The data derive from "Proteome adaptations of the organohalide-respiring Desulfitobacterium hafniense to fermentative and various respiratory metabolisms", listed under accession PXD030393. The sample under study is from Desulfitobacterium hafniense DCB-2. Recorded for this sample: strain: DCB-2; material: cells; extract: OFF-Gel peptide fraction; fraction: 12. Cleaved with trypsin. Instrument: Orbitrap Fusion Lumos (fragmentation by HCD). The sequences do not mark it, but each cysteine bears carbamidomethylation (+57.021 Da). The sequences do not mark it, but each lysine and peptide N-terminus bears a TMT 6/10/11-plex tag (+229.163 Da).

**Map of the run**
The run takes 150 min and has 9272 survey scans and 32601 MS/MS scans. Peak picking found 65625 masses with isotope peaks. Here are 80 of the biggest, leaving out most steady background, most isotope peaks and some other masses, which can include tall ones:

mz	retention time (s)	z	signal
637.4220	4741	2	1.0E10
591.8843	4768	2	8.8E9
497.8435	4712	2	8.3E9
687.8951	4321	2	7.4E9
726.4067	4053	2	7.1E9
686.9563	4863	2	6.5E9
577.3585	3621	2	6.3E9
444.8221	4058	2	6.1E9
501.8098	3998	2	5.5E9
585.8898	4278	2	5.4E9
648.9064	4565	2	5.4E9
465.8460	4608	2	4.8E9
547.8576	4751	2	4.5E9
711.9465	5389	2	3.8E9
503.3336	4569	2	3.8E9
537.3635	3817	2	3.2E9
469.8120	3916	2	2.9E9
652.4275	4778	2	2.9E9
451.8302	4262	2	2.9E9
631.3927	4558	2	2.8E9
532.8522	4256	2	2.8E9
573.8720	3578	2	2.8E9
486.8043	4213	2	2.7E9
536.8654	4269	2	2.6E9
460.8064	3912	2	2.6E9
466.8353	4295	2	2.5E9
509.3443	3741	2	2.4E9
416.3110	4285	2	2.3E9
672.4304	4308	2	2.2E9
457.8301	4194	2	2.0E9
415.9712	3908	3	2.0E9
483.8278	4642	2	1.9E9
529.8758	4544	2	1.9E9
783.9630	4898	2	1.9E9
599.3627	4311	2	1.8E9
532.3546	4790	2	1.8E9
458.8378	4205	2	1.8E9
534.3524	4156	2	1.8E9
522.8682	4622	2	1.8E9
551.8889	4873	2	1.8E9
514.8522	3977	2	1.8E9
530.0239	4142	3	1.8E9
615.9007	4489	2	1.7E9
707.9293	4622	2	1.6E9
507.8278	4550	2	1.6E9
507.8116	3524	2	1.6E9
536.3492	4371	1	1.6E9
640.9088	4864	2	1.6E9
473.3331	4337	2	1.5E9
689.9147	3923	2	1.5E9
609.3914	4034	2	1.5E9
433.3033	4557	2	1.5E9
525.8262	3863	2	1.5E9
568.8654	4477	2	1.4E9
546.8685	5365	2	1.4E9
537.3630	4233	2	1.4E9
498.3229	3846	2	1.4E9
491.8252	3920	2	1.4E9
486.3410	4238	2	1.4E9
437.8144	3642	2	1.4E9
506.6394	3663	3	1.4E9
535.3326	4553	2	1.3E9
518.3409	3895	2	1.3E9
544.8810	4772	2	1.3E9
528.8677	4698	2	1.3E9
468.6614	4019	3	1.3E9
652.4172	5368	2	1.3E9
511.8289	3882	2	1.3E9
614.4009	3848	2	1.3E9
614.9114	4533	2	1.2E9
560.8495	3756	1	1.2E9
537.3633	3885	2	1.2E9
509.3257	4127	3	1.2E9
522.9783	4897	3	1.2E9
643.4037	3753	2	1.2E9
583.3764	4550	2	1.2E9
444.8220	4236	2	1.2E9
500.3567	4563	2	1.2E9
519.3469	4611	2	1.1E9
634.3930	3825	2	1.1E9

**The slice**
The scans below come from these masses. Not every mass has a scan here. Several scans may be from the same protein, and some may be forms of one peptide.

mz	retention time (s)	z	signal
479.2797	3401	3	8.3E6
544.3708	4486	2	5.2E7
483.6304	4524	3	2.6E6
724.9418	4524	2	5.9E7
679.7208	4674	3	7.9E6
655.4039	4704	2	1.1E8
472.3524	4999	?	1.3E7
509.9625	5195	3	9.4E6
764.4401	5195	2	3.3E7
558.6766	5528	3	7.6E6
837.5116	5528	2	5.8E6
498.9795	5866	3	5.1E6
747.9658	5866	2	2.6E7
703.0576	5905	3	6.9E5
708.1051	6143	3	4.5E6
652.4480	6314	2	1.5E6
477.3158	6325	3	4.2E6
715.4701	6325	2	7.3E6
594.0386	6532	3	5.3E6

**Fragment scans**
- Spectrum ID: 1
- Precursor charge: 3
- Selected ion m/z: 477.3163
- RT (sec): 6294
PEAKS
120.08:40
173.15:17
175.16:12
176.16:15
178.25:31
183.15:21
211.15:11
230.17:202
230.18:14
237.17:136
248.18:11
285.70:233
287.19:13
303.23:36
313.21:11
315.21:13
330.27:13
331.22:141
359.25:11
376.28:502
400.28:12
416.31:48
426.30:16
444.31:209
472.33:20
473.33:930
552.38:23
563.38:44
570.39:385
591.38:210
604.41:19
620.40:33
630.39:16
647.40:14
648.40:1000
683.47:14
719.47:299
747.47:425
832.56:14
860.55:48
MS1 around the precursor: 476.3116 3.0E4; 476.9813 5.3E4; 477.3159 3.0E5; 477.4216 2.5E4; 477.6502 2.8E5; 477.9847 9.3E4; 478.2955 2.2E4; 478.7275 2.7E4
Suggested sequence: TLFGVLPPK
P(correct): 0.99
Source protein: Glutamine synthetase catalytic region (Dhaf_1327, B8G265)
Labelled peaks:
648.40  b4
473.33  y2
376.28  y1
747.47  b5
570.39  y3
719.47  a5
285.70  y3²⁺
591.38  b3
444.31  b2
230.17  tag ion
331.22  b1
237.17  y2²⁺
860.55  b6
416.31  a2
563.38  a3
120.08  imm(F)
303.23  a1
620.40  a4
552.38  y3-H2O
183.15  int. LP-CO
426.30  b2-H2O
630.39  b4-H2O
683.47  y4
832.56  a6
211.15  int. LP
359.25  y1-NH3

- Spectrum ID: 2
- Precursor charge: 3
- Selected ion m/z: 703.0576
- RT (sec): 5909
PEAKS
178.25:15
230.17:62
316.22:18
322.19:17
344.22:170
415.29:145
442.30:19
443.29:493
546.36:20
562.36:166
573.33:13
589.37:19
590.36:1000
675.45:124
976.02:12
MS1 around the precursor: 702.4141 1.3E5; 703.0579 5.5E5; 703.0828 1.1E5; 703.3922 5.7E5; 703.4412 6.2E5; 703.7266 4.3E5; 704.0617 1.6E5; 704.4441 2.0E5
Suggested sequence: TSPFAFTGNKFEFR
P(correct): 0.60
Source protein: Glutamine synthetase catalytic region (Dhaf_1327, B8G265), if the peptide is right
Labelled peaks:
230.17  tag ion
322.19  y2

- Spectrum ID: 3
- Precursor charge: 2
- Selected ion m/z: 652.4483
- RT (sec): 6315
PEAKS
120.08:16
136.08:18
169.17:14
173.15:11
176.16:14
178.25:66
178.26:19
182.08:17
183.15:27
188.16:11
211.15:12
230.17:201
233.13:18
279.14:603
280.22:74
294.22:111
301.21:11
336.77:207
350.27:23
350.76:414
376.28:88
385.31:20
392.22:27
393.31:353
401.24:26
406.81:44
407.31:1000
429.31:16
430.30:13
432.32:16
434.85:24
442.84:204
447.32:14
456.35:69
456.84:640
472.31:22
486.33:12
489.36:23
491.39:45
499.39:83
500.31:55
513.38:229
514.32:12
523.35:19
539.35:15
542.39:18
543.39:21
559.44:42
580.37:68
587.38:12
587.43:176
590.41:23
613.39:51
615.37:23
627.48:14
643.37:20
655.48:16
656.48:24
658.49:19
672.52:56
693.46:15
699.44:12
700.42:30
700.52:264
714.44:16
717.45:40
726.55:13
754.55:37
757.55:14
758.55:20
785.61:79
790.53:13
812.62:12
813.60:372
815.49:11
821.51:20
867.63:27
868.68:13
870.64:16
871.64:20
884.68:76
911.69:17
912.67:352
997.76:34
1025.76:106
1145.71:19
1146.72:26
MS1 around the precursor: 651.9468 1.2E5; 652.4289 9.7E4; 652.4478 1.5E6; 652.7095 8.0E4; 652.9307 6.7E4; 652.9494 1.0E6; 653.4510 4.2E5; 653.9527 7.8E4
Suggested sequence: KLIVLPY
P(correct): 0.98
Source protein: Large ribosomal subunit protein bL25 (rplY, B8FW28)
Labelled peaks:
456.84  b4²⁺
279.14  y2
813.60  b3
912.67  b4
700.52  b2
513.38  b5²⁺
230.17  tag ion
587.43  b1
1025.76  b5
785.61  a3
884.68  a4
672.52  a2
559.44  a1
997.76  a5
183.15  int. LP-CO
392.22  y3
136.08  imm(Y)
182.08  y1
211.15  int. LP

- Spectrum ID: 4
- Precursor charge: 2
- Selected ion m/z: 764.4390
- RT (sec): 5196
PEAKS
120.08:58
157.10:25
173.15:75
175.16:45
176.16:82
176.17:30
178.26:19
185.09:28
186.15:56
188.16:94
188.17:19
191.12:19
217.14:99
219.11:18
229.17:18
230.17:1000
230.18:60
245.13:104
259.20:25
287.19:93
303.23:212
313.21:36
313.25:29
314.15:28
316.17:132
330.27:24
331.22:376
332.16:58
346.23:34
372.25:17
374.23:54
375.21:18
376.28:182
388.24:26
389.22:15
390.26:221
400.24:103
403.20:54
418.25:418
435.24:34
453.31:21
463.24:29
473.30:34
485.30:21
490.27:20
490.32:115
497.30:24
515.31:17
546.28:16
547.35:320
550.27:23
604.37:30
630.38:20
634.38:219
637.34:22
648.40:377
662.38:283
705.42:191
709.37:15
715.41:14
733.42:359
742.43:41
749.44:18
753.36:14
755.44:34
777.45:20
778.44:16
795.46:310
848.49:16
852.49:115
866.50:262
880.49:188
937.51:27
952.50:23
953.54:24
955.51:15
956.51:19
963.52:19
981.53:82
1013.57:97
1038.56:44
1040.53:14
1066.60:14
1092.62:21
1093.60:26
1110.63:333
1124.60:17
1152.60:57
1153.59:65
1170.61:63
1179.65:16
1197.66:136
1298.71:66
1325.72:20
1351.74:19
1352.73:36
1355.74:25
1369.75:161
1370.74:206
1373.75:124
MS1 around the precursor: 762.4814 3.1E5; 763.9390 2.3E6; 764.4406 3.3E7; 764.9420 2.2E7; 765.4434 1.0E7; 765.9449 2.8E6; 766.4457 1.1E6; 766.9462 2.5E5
Suggested sequence: TSPFAFTGNK
P(correct): 0.99
Source protein: Glutamine synthetase catalytic region (Dhaf_1327, B8G265)
Labelled peaks:
230.17  tag ion
418.25  b2
648.40  y4
331.22  b1
733.42  b5
1110.63  y8
547.35  y3
795.46  y5
662.38  b4
866.50  y6
390.26  a2
634.38  a4
303.23  a1
705.42  a5
880.49  b6
376.28  y1
1197.66  y9
316.17  int. PFA
490.32  y2
852.49  a6
245.13  int. PF
400.24  b2-H2O
217.14  int. PF-CO
1013.57  y7
981.53  b7
332.16  int. SPF
120.08  imm(F)
1152.60  b9
403.20  int. SPFA
1038.56  b8
473.30  y2-NH3
755.44  precursor-H2O²⁺
463.24  int. PFAF
185.09  int. SP
314.15  int. SPF-H2O
1093.60  y8-NH3
157.10  int. SP-CO
497.30  b3-H2O
953.54  a7
1092.62  y8-H2O
630.38  y4-H2O
777.45  y5-H2O
191.12  int. FA-CO
963.52  b7-H2O
219.11  int. FA
515.31  b3
1124.60  a9
848.49  y6-H2O
778.44  y5-NH3
1179.65  y9-H2O
715.41  b5-H2O

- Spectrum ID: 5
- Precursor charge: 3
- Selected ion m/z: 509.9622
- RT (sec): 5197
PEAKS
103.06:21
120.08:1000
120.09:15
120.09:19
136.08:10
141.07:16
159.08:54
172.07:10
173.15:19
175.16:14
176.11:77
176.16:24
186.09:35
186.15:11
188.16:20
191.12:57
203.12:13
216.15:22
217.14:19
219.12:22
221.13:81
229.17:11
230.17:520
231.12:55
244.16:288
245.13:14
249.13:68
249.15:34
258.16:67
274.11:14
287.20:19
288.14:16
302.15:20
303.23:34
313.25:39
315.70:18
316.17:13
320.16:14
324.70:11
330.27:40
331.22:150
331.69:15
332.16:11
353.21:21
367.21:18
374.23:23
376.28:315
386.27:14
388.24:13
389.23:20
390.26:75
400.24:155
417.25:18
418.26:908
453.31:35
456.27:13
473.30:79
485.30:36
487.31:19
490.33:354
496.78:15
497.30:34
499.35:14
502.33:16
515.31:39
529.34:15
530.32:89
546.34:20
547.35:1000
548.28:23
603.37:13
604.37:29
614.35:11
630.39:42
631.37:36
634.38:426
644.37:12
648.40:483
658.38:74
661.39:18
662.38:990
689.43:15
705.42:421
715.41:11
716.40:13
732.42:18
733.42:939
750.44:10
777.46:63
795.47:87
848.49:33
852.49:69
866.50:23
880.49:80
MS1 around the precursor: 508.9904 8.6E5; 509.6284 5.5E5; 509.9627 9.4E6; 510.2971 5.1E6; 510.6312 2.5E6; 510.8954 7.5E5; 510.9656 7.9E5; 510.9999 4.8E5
Same neutral mass as scan 4, in a different charge state and at about the same time. The peaks in common include that scan's b5, b6, y1, y2, y3, y4, y5 and y6.
Suggested sequence: TSPFAFTGNK
P(correct): 0.99
Source protein: Glutamine synthetase catalytic region (Dhaf_1327, B8G265)
Labelled peaks:
120.08  imm(F)
547.35  y3
662.38  b4
733.42  b5
418.26  b2
230.17  tag ion
648.40  y4
634.38  a4
705.42  a5
490.33  y2
376.28  y1
400.24  b2-H2O
331.22  b1
530.32  y3-NH3
795.47  y5
221.13  int. FT-CO
880.49  b6
473.30  y2-NH3
390.26  a2
852.49  a6
249.13  int. FT
777.46  y5-H2O
191.12  int. FA-CO
231.12  int. FT-H2O
159.08  int. TG
630.39  y4-H2O
515.31  b3
631.37  y4-NH3
303.23  a1
497.30  b3-H2O
848.49  y6-H2O
866.50  y6
219.12  int. FA
389.23  y5-H2O²⁺
302.15  int. AFT-H2O
217.14  int. PF-CO
487.31  a3
315.70  y4-H2O²⁺
141.07  int. TG-H2O
529.34  y3-H2O
320.16  int. AFT
245.13  int. PF
316.17  int. PFA
644.37  b4-H2O
332.16  int. SPF
715.41  b5-H2O
324.70  y4²⁺
172.07  int. GN

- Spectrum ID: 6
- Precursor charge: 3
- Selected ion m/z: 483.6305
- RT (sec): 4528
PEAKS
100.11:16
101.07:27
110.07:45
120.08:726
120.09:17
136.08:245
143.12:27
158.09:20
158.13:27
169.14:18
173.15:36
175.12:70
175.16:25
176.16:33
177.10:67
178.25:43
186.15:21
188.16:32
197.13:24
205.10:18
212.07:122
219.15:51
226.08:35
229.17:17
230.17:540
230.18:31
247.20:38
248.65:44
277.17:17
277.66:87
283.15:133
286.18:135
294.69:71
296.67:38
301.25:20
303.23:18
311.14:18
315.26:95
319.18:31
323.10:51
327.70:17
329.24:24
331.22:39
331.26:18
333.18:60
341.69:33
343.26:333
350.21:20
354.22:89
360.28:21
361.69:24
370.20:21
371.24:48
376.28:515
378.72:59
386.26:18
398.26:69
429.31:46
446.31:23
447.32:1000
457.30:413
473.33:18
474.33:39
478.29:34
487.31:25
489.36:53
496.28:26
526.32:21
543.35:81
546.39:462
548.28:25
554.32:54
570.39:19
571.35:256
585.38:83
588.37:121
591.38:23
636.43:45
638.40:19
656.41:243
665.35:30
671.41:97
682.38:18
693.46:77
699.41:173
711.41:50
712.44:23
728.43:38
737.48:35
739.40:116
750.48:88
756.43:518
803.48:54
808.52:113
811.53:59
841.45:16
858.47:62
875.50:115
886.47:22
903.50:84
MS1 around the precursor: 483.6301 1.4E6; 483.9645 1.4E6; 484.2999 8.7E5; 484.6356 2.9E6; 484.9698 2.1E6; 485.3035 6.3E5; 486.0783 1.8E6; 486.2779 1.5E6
Suggested sequence: LNNQGFVAK
P(correct): 0.99
Source protein: Valine--tRNA ligase (valS, B8FVG4)
Labelled peaks:
447.32  y2
120.08  imm(F)
230.17  tag ion
756.43  b5
376.28  y1
546.39  y3
457.30  b2
343.26  b1
571.35  b3
699.41  b4
739.40  b5-NH3
875.50  a6
671.41  a4
315.26  a1
750.48  y5
903.50  b6
543.35  a3
693.46  y4
177.10  int. GF-CO
554.32  b3-NH3
429.31  a2
728.43  a5
101.07  imm(Q)
886.47  b6-NH3
682.38  b4-NH3
205.10  int. GF

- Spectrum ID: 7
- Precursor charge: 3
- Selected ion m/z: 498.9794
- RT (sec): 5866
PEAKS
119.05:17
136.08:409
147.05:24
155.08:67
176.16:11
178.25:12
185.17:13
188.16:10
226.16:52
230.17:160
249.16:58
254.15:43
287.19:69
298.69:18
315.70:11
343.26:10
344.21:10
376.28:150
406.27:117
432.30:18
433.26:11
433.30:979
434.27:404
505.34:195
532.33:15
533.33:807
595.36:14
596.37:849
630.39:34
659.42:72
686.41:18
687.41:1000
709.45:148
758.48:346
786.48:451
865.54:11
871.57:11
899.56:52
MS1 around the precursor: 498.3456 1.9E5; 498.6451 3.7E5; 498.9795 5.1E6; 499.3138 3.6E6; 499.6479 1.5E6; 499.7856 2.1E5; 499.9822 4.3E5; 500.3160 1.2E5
Suggested sequence: GFVPGVIYGK
P(correct): 0.99
Source protein: Large ribosomal subunit protein bL25 (rplY, B8FW28)
Labelled peaks:
687.41  b5
433.30  y2
596.37  y3
533.33  b3
786.48  b6
136.08  imm(Y)
434.27  b2
758.48  a6
505.34  a3
230.17  tag ion
376.28  y1
709.45  y4
406.27  a2
659.42  a5
287.19  b1
155.08  int. PG
899.56  b7
254.15  int. VPG
630.39  b4
298.69  y3²⁺
865.54  y6
871.57  a7

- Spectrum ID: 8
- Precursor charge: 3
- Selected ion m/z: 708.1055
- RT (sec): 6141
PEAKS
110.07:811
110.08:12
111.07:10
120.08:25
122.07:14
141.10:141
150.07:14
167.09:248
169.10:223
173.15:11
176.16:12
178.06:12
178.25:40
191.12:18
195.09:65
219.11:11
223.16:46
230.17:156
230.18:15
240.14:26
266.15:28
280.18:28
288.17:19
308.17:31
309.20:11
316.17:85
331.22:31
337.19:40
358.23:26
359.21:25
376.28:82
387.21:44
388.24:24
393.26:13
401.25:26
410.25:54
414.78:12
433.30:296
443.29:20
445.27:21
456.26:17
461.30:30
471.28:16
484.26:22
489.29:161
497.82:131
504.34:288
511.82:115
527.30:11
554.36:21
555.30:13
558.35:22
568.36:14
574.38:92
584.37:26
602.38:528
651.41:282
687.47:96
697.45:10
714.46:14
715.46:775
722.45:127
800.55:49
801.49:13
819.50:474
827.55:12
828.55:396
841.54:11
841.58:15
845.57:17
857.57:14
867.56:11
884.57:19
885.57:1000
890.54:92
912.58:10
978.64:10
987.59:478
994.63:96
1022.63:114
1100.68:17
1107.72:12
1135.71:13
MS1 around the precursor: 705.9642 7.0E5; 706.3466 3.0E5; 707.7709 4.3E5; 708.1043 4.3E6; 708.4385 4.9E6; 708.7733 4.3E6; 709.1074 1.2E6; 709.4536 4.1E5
Suggested sequence: TGTLLIGHIPAPAFAGK
P(correct): 0.99
Source protein: Alanine racemase (Dhaf_4842, B8FZ85)
Labelled peaks:
885.57  b7
110.07  imm(H)
715.46  b5
602.38  b4
987.59  y8
819.50  y6
828.55  b6
433.30  y2
504.34  y3
651.41  y4
167.09  int. GH-CO
169.10  int. PA
489.29  b3
230.17  tag ion
141.10  int. PA-CO
722.45  y5
511.82  b8²⁺
1022.63  b8
687.47  a5
994.63  a8
574.38  a4
890.54  y7
316.17  int. PAF
376.28  y1
195.09  int. GH
410.25  y6²⁺
800.55  a6
387.21  int. APAF
337.19  int. PAPA
308.17  int. IGH
331.22  b1
461.30  a3
266.15  int. PAP
584.37  b4-H2O
240.14  int. APA
120.08  imm(F)
388.24  b2
484.26  int. PAPAF
191.12  int. AF-CO
1100.68  y9
471.28  b3-H2O
568.36  b9²⁺
857.57  a7
1135.71  b9
555.30  int. PAPAFA
1107.72  a9
219.11  int. AF
867.56  b7-H2O
697.45  b5-H2O

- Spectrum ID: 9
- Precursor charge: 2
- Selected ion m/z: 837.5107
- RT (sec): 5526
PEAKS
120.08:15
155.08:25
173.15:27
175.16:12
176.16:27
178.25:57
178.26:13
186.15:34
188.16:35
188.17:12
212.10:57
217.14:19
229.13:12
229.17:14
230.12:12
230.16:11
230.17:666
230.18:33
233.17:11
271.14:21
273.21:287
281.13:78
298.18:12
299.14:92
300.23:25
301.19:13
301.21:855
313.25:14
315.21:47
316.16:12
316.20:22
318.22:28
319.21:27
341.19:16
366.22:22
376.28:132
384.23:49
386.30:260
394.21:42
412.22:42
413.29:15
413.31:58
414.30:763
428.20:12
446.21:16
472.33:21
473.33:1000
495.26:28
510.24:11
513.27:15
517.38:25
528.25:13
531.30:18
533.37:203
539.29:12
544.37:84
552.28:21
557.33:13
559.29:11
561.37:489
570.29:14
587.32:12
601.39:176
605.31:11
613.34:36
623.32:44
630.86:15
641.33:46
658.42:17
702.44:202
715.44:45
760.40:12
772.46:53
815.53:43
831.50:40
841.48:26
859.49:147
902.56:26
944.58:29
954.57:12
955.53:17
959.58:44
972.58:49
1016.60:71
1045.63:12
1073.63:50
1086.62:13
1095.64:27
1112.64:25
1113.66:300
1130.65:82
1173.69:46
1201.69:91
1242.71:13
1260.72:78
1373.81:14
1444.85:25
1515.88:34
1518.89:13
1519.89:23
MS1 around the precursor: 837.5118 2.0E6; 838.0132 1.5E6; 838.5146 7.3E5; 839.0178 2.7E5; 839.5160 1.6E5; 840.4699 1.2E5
Suggested sequence: AIFPGGSITGAPK
P(correct): 0.99
Source protein: aminodeoxychorismate synthase (Dhaf_4443, B8FVP6)
Labelled peaks:
473.33  y2
301.21  b1
414.30  b2
230.17  tag ion
561.37  b3
1113.66  y10
273.21  a1
386.30  a2
533.37  a3
702.44  y5
601.39  y4
859.49  b7
376.28  y1
299.14  int. PGGS
1201.69  b11
544.37  y3
1130.65  b10
1260.72  y11
1016.60  y9
212.10  int. PGG
772.46  b6
1073.63  b9
972.58  b8
1173.69  a11
715.44  b5
959.58  y8
815.53  y6
412.22  int. PGGSI
831.50  a7
944.58  a8
1095.64  y10-H2O
841.48  b7-H2O
902.56  y7
1112.64  b10-H2O
155.08  int. PG
658.42  b4
120.08  imm(F)
513.27  int. PGGSIT
630.86  y11²⁺
1373.81  y12
1242.71  y11-H2O
557.33  y10²⁺
954.57  b8-H2O
1045.63  a9
230.12  int. TGA

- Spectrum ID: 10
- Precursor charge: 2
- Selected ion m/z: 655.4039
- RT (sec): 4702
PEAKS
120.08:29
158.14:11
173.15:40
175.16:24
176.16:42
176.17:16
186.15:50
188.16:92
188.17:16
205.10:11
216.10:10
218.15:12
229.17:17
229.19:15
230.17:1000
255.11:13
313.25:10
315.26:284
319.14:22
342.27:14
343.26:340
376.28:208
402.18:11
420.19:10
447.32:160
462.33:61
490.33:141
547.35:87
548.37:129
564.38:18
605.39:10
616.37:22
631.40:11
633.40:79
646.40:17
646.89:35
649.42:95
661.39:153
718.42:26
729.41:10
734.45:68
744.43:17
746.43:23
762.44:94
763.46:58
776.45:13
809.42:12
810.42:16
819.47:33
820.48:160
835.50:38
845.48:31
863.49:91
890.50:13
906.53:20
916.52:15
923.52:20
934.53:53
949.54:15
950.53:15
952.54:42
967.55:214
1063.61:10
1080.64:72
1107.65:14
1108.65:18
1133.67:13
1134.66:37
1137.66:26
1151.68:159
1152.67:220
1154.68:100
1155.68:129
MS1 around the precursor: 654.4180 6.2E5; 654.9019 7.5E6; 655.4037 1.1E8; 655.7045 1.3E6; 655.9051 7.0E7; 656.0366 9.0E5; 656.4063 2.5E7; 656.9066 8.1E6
Suggested sequence: LFGNTTAK
P(correct): 0.99
Source protein: Glutamine synthetase catalytic region (Dhaf_1327, B8G265)
Labelled peaks:
230.17  tag ion
343.26  b1
315.26  a1
967.55  y7
376.28  y1
820.48  y6
447.32  y2
661.39  b4
490.33  b2
548.37  y3
649.42  y4
762.44  b5
863.49  b6
547.35  b3
633.40  a4
734.45  a5
462.33  a2
763.46  y5
934.53  b7
835.50  a6
646.89  precursor-NH3²⁺
845.48  b6-H2O
120.08  imm(F)
746.43  y5-NH3
319.14  int. FGN
906.53  a7
744.43  b5-H2O
646.40  precursor-H2O²⁺
916.52  b7-H2O
949.54  y7-H2O
950.53  y7-NH3
205.10  int. FG
631.40  y4-H2O
420.19  int. FGNT
216.10  int. NT

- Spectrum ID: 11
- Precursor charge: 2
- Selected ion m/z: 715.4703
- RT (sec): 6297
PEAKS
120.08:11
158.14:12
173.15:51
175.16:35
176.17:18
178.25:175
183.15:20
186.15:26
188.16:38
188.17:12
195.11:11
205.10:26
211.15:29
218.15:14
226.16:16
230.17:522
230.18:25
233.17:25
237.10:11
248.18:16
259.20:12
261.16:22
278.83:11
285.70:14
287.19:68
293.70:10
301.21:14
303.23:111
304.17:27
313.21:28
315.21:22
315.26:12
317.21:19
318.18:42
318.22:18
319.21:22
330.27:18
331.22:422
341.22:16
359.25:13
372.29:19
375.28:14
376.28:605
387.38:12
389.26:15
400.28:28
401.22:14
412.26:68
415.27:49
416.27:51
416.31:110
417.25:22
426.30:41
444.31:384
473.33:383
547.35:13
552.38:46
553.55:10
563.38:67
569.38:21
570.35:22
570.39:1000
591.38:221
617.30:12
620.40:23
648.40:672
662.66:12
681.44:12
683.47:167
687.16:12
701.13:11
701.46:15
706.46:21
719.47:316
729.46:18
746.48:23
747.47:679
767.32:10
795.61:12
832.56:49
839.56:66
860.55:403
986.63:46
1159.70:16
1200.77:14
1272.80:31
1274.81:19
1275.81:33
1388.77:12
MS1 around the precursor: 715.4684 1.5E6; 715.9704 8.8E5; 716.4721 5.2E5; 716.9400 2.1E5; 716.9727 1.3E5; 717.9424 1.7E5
The same neutral mass as scan 1, at another charge and at about the same time. Recurring here: that scan's b3, b4, b5, b6, y1, y2, y3 and y4.
Suggested sequence: TLFGVLPPK
P(correct): 0.99
Source protein: Glutamine synthetase catalytic region (Dhaf_1327, B8G265)
Labelled peaks:
570.39  y3
747.47  b5
648.40  b4
376.28  y1
230.17  tag ion
331.22  b1
860.55  b6
444.31  b2
473.33  y2
719.47  a5
591.38  b3
683.47  y4
303.23  a1
416.31  a2
563.38  a3
839.56  y6
832.56  a6
552.38  y3-H2O
986.63  y7
318.18  int. LFG
426.30  b2-H2O
211.15  int. LP
304.17  int. FGV
205.10  int. FG
233.17  int. LF-CO
620.40  a4
417.25  int. LFGV
261.16  int. LF
706.46  precursor-H2O²⁺
183.15  int. LP-CO
729.46  b5-H2O
359.25  y1-NH3
120.08  imm(F)
195.11  int. PP

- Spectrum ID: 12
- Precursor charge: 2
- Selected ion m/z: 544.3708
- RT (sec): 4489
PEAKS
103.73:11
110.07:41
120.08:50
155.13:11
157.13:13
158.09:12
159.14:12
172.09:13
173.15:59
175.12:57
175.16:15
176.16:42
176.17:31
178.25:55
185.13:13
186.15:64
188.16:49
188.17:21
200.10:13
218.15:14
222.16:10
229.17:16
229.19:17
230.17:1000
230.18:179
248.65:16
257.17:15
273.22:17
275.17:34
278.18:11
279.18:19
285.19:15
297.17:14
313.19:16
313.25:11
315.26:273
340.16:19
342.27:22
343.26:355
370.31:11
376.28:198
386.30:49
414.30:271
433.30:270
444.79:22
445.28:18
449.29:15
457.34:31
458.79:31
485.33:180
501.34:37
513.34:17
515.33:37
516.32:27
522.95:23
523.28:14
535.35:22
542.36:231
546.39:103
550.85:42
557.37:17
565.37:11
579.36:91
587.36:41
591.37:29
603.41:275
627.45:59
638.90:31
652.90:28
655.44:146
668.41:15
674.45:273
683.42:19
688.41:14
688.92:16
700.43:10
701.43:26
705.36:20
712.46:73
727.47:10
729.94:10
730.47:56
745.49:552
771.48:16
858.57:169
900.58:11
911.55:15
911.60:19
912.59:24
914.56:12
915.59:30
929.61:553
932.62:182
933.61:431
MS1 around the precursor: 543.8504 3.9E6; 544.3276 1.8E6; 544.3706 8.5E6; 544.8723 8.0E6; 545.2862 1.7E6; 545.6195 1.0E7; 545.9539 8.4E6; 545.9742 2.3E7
Suggested sequence: IAAGLGK
P(correct): 0.99
Source protein: Extracellular solute-binding protein family 3 (Dhaf_2296, B8FT93)
Labelled peaks:
230.17  tag ion
745.49  y6
343.26  b1
603.41  y4
315.26  a1
674.45  y5
414.30  b2
433.30  y2
542.36  b4
376.28  y1
485.33  b3
655.44  b5
546.39  y3
712.46  b6
627.45  a5
386.30  a2
457.34  a3
313.19  int. AAGL
200.10  int. AAG

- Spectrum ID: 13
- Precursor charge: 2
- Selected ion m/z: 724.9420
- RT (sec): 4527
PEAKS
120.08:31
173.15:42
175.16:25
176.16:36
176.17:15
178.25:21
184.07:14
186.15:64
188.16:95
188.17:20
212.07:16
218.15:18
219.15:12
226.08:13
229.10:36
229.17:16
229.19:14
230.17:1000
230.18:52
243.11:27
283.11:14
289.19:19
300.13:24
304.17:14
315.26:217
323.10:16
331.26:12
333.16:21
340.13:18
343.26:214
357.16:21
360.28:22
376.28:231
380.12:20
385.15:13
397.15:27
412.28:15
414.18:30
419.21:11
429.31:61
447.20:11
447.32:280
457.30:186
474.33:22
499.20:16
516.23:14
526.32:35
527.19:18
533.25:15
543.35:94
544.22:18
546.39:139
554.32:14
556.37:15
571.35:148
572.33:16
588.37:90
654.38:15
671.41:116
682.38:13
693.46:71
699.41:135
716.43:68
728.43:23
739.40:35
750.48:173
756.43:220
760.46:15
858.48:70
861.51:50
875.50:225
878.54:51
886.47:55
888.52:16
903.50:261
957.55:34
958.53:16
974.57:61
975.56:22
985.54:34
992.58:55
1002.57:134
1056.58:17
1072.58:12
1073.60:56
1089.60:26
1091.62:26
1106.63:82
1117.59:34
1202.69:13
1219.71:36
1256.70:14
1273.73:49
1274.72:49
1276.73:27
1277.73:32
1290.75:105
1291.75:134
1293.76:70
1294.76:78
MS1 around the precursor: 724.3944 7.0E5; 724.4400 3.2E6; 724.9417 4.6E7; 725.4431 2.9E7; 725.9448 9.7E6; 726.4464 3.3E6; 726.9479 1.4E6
The same neutral mass as scan 6, at another charge and at about the same time. Shared peaks include that scan's b4, b5, b6, y1, y2, y3, y4 and y5.
Suggested sequence: LNNQGFVAK
P(correct): 0.99
Source protein: Valine--tRNA ligase (valS, B8FVG4)
Labelled peaks:
230.17  tag ion
447.32  y2
903.50  b6
376.28  y1
875.50  a6
756.43  b5
315.26  a1
343.26  b1
457.30  b2
750.48  y5
571.35  b3
546.39  y3
699.41  b4
1002.57  b7
671.41  a4
543.35  a3
1106.63  y8
693.46  y4
716.43  precursor-NH3²⁺
429.31  a2
974.57  a7
1073.60  b8
886.47  b6-NH3
992.58  y7
878.54  y6
861.51  y6-NH3
229.10  int. NN
739.40  b5-NH3
985.54  b7-NH3
120.08  imm(F)
414.18  int. NNQG
243.11  int. NQ
1089.60  y8-NH3
300.13  int. NQG
728.43  a5
975.56  y7-NH3
357.16  int. NNQ
333.16  int. QGF
1056.58  b8-NH3
554.32  b3-NH3
304.17  int. GFV
682.38  b4-NH3
447.20  int. NQGF

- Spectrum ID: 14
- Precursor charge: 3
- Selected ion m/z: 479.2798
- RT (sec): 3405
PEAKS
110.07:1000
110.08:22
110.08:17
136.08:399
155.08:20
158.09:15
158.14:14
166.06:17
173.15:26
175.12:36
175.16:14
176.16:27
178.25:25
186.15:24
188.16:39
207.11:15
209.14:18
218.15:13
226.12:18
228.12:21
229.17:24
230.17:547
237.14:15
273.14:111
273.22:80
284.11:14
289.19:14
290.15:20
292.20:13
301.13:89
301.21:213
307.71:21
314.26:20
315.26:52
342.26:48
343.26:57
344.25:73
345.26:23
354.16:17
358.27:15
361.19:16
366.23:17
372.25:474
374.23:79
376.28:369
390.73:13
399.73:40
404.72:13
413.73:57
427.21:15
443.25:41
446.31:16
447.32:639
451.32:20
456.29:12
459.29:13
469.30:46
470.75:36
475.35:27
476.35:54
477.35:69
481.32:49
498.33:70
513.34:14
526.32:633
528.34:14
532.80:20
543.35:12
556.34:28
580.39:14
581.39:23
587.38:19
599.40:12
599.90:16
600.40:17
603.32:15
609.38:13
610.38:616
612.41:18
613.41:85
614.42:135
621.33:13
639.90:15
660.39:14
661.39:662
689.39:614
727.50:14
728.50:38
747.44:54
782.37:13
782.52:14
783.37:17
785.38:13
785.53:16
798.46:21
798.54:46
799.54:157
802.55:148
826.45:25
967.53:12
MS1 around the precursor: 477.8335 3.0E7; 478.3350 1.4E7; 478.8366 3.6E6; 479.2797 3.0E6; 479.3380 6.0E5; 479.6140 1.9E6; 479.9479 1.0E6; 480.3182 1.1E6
Suggested sequence: AAPGYHYAK
P(correct): 0.99
Source protein: Alpha-1,4 glucan phosphorylase (Dhaf_3199, B8G1G6)
Labelled peaks:
110.07  imm(H)
661.39  a5
447.32  y2
526.32  b4
610.38  y3
689.39  b5
230.17  tag ion
372.25  b2
136.08  imm(Y)
376.28  y1
301.21  b1
273.14  int. YH-CO
301.13  int. YH
273.22  a1
374.23  y4²⁺
344.25  a2
498.33  a4
413.73  b6²⁺
747.44  y4
469.30  b3
826.45  b6
798.46  a6
532.80  y7²⁺
155.08  int. PG
226.12  int. APG
358.27  y1-H2O
404.72  b6-H2O²⁺
967.53  y6

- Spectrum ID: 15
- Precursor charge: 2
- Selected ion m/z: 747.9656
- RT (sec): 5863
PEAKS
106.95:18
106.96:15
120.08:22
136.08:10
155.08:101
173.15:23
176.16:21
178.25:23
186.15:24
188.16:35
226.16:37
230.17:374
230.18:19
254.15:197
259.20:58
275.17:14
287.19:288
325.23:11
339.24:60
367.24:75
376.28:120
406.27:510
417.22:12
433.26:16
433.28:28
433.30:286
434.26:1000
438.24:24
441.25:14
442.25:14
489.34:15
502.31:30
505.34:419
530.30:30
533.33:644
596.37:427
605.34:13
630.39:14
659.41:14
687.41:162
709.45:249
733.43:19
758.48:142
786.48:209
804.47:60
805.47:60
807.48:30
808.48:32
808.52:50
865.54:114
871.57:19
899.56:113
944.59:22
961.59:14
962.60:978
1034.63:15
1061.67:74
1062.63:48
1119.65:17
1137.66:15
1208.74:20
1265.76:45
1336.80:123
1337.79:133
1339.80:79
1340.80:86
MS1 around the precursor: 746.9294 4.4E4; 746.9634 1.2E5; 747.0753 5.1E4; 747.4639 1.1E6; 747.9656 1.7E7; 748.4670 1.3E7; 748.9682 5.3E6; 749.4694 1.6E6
The same neutral mass as scan 7, at another charge and at about the same time. Recurring here: that scan's b5, b6, b7, y1, y2, y3, y4 and y6.
Suggested sequence: GFVPGVIYGK
P(correct): 0.99
Source protein: Large ribosomal subunit protein bL25 (rplY, B8FW28)
Labelled peaks:
434.26  b2
962.60  y7
533.33  b3
406.27  a2
596.37  y3
505.34  a3
230.17  tag ion
287.19  b1
433.30  y2
709.45  y4
786.48  b6
254.15  int. VPG
687.41  b5
758.48  a6
376.28  y1
865.54  y6
899.56  b7
155.08  int. PG
367.24  int. PGVI
1061.67  y8
259.20  a1
808.52  y5
1062.63  b8
530.30  int. PGVIY
120.08  imm(F)
1208.74  y9
871.57  a7
1119.65  b9
1034.63  a8
659.41  a5
630.39  b4
136.08  imm(Y)

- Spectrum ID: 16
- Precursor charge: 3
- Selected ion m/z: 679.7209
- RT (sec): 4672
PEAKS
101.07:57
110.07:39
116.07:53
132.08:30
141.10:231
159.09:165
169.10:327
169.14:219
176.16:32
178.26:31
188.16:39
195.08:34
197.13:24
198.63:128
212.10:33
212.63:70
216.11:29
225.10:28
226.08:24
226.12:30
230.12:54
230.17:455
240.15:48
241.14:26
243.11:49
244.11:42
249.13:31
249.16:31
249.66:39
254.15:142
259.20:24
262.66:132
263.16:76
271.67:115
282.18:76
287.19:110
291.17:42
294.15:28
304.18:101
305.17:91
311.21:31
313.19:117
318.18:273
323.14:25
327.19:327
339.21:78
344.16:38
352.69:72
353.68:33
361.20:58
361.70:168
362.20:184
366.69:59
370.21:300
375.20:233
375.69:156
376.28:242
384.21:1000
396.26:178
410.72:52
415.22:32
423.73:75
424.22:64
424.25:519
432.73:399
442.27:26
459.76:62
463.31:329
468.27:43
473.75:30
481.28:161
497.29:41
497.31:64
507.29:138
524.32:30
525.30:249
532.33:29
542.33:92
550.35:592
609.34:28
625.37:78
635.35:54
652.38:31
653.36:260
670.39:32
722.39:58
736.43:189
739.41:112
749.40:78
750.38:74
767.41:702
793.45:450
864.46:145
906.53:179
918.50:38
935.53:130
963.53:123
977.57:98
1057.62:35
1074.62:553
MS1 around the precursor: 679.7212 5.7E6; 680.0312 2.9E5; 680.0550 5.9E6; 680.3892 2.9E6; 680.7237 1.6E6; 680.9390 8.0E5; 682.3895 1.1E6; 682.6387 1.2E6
Suggested sequence: GHTQNPVPALGWSSK
P(correct): 0.99
Source protein: Metalloenzyme domain protein (Dhaf_0228, B8G0M7)
Labelled peaks:
384.21  b5²⁺
767.41  b5
550.35  y3
1074.62  y8
424.25  b2
230.17  tag ion
793.45  y5
432.73  b6²⁺
463.31  y2
169.10  int. PA
327.19  b4²⁺
318.18  b4-H2O²⁺
653.36  b4
525.30  b3
376.28  y1
375.20  b5-H2O²⁺
141.10  int. PA-CO
169.14  int. PV-CO
736.43  y4
906.53  y6
396.26  a2
159.09  imm(W)
375.69  b5-NH3²⁺
864.46  b6
254.15  b3-H2O²⁺
507.29  b3-H2O
935.53  a7
963.53  b7
739.41  a5
287.19  b1
977.57  y7
625.37  a4
339.21  int. PALG
749.40  b5-H2O
282.18  int. PAL
263.16  b3²⁺
423.73  b6-H2O²⁺
750.38  b5-NH3
212.63  b2²⁺
424.22  b6-NH3²⁺
497.31  a3
101.07  imm(Q)
635.35  b4-H2O
230.12  int. TQ
243.11  int. QN
244.11  int. GW
110.07  imm(H)
344.16  int. TQN
212.10  int. NP
473.75  b7-NH3²⁺
532.33  y3-H2O
216.11  int. GW-CO
259.20  a1
197.13  int. PV

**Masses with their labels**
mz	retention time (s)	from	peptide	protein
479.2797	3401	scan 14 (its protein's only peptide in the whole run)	AAPGYHYAK	Alpha-1,4 glucan phosphorylase (B8G1G6) (rests on one peptide)
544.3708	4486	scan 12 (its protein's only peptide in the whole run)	IAAGLGK	Extracellular solute-binding protein family 3 (B8FT93) (rests on one peptide)
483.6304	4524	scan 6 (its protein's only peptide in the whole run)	LNNQGFVAK	valS (rests on one peptide)
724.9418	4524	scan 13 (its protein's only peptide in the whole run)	LNNQGFVAK	valS (rests on one peptide)
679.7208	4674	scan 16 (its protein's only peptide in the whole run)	GHTQNPVPALGWSSK	Metalloenzyme domain protein (B8G0M7) (rests on one peptide)
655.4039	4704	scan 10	LFGNTTAK	Glutamine synthetase catalytic region (B8G265)
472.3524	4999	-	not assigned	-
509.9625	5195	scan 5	TSPFAFTGNK	Glutamine synthetase catalytic region (B8G265)
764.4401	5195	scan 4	TSPFAFTGNK	Glutamine synthetase catalytic region (B8G265)
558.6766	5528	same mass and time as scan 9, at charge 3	AIFPGGSITGAPK	aminodeoxychorismate synthase (B8FVP6)
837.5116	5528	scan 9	AIFPGGSITGAPK	aminodeoxychorismate synthase (B8FVP6)
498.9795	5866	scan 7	GFVPGVIYGK	rplY
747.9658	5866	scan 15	GFVPGVIYGK	rplY
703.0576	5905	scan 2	TSPFAFTGNKFEFR (uncertain)	Glutamine synthetase catalytic region (B8G265), if the peptide is right
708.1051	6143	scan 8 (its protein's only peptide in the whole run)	TGTLLIGHIPAPAFAGK	Alanine racemase (B8FZ85) (rests on one peptide)
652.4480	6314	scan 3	KLIVLPY	rplY
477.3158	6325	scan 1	TLFGVLPPK	Glutamine synthetase catalytic region (B8G265)
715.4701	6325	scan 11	TLFGVLPPK	Glutamine synthetase catalytic region (B8G265)
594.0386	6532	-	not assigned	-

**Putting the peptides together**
- Scans 1, 4, 5, 10 and 11: 3 peptides of Glutamine synthetase catalytic region (Dhaf_1327, B8G265). These scans cover residues 177-184, 216-224 and 436-445 of its 697 residues. Scan 2 may belong here too.
- Scans 3, 7 and 15: 2 peptides of Large ribosomal subunit protein bL25 (rplY, B8FW28). These scans cover residues 22-31 and 115-121 of its 179 residues.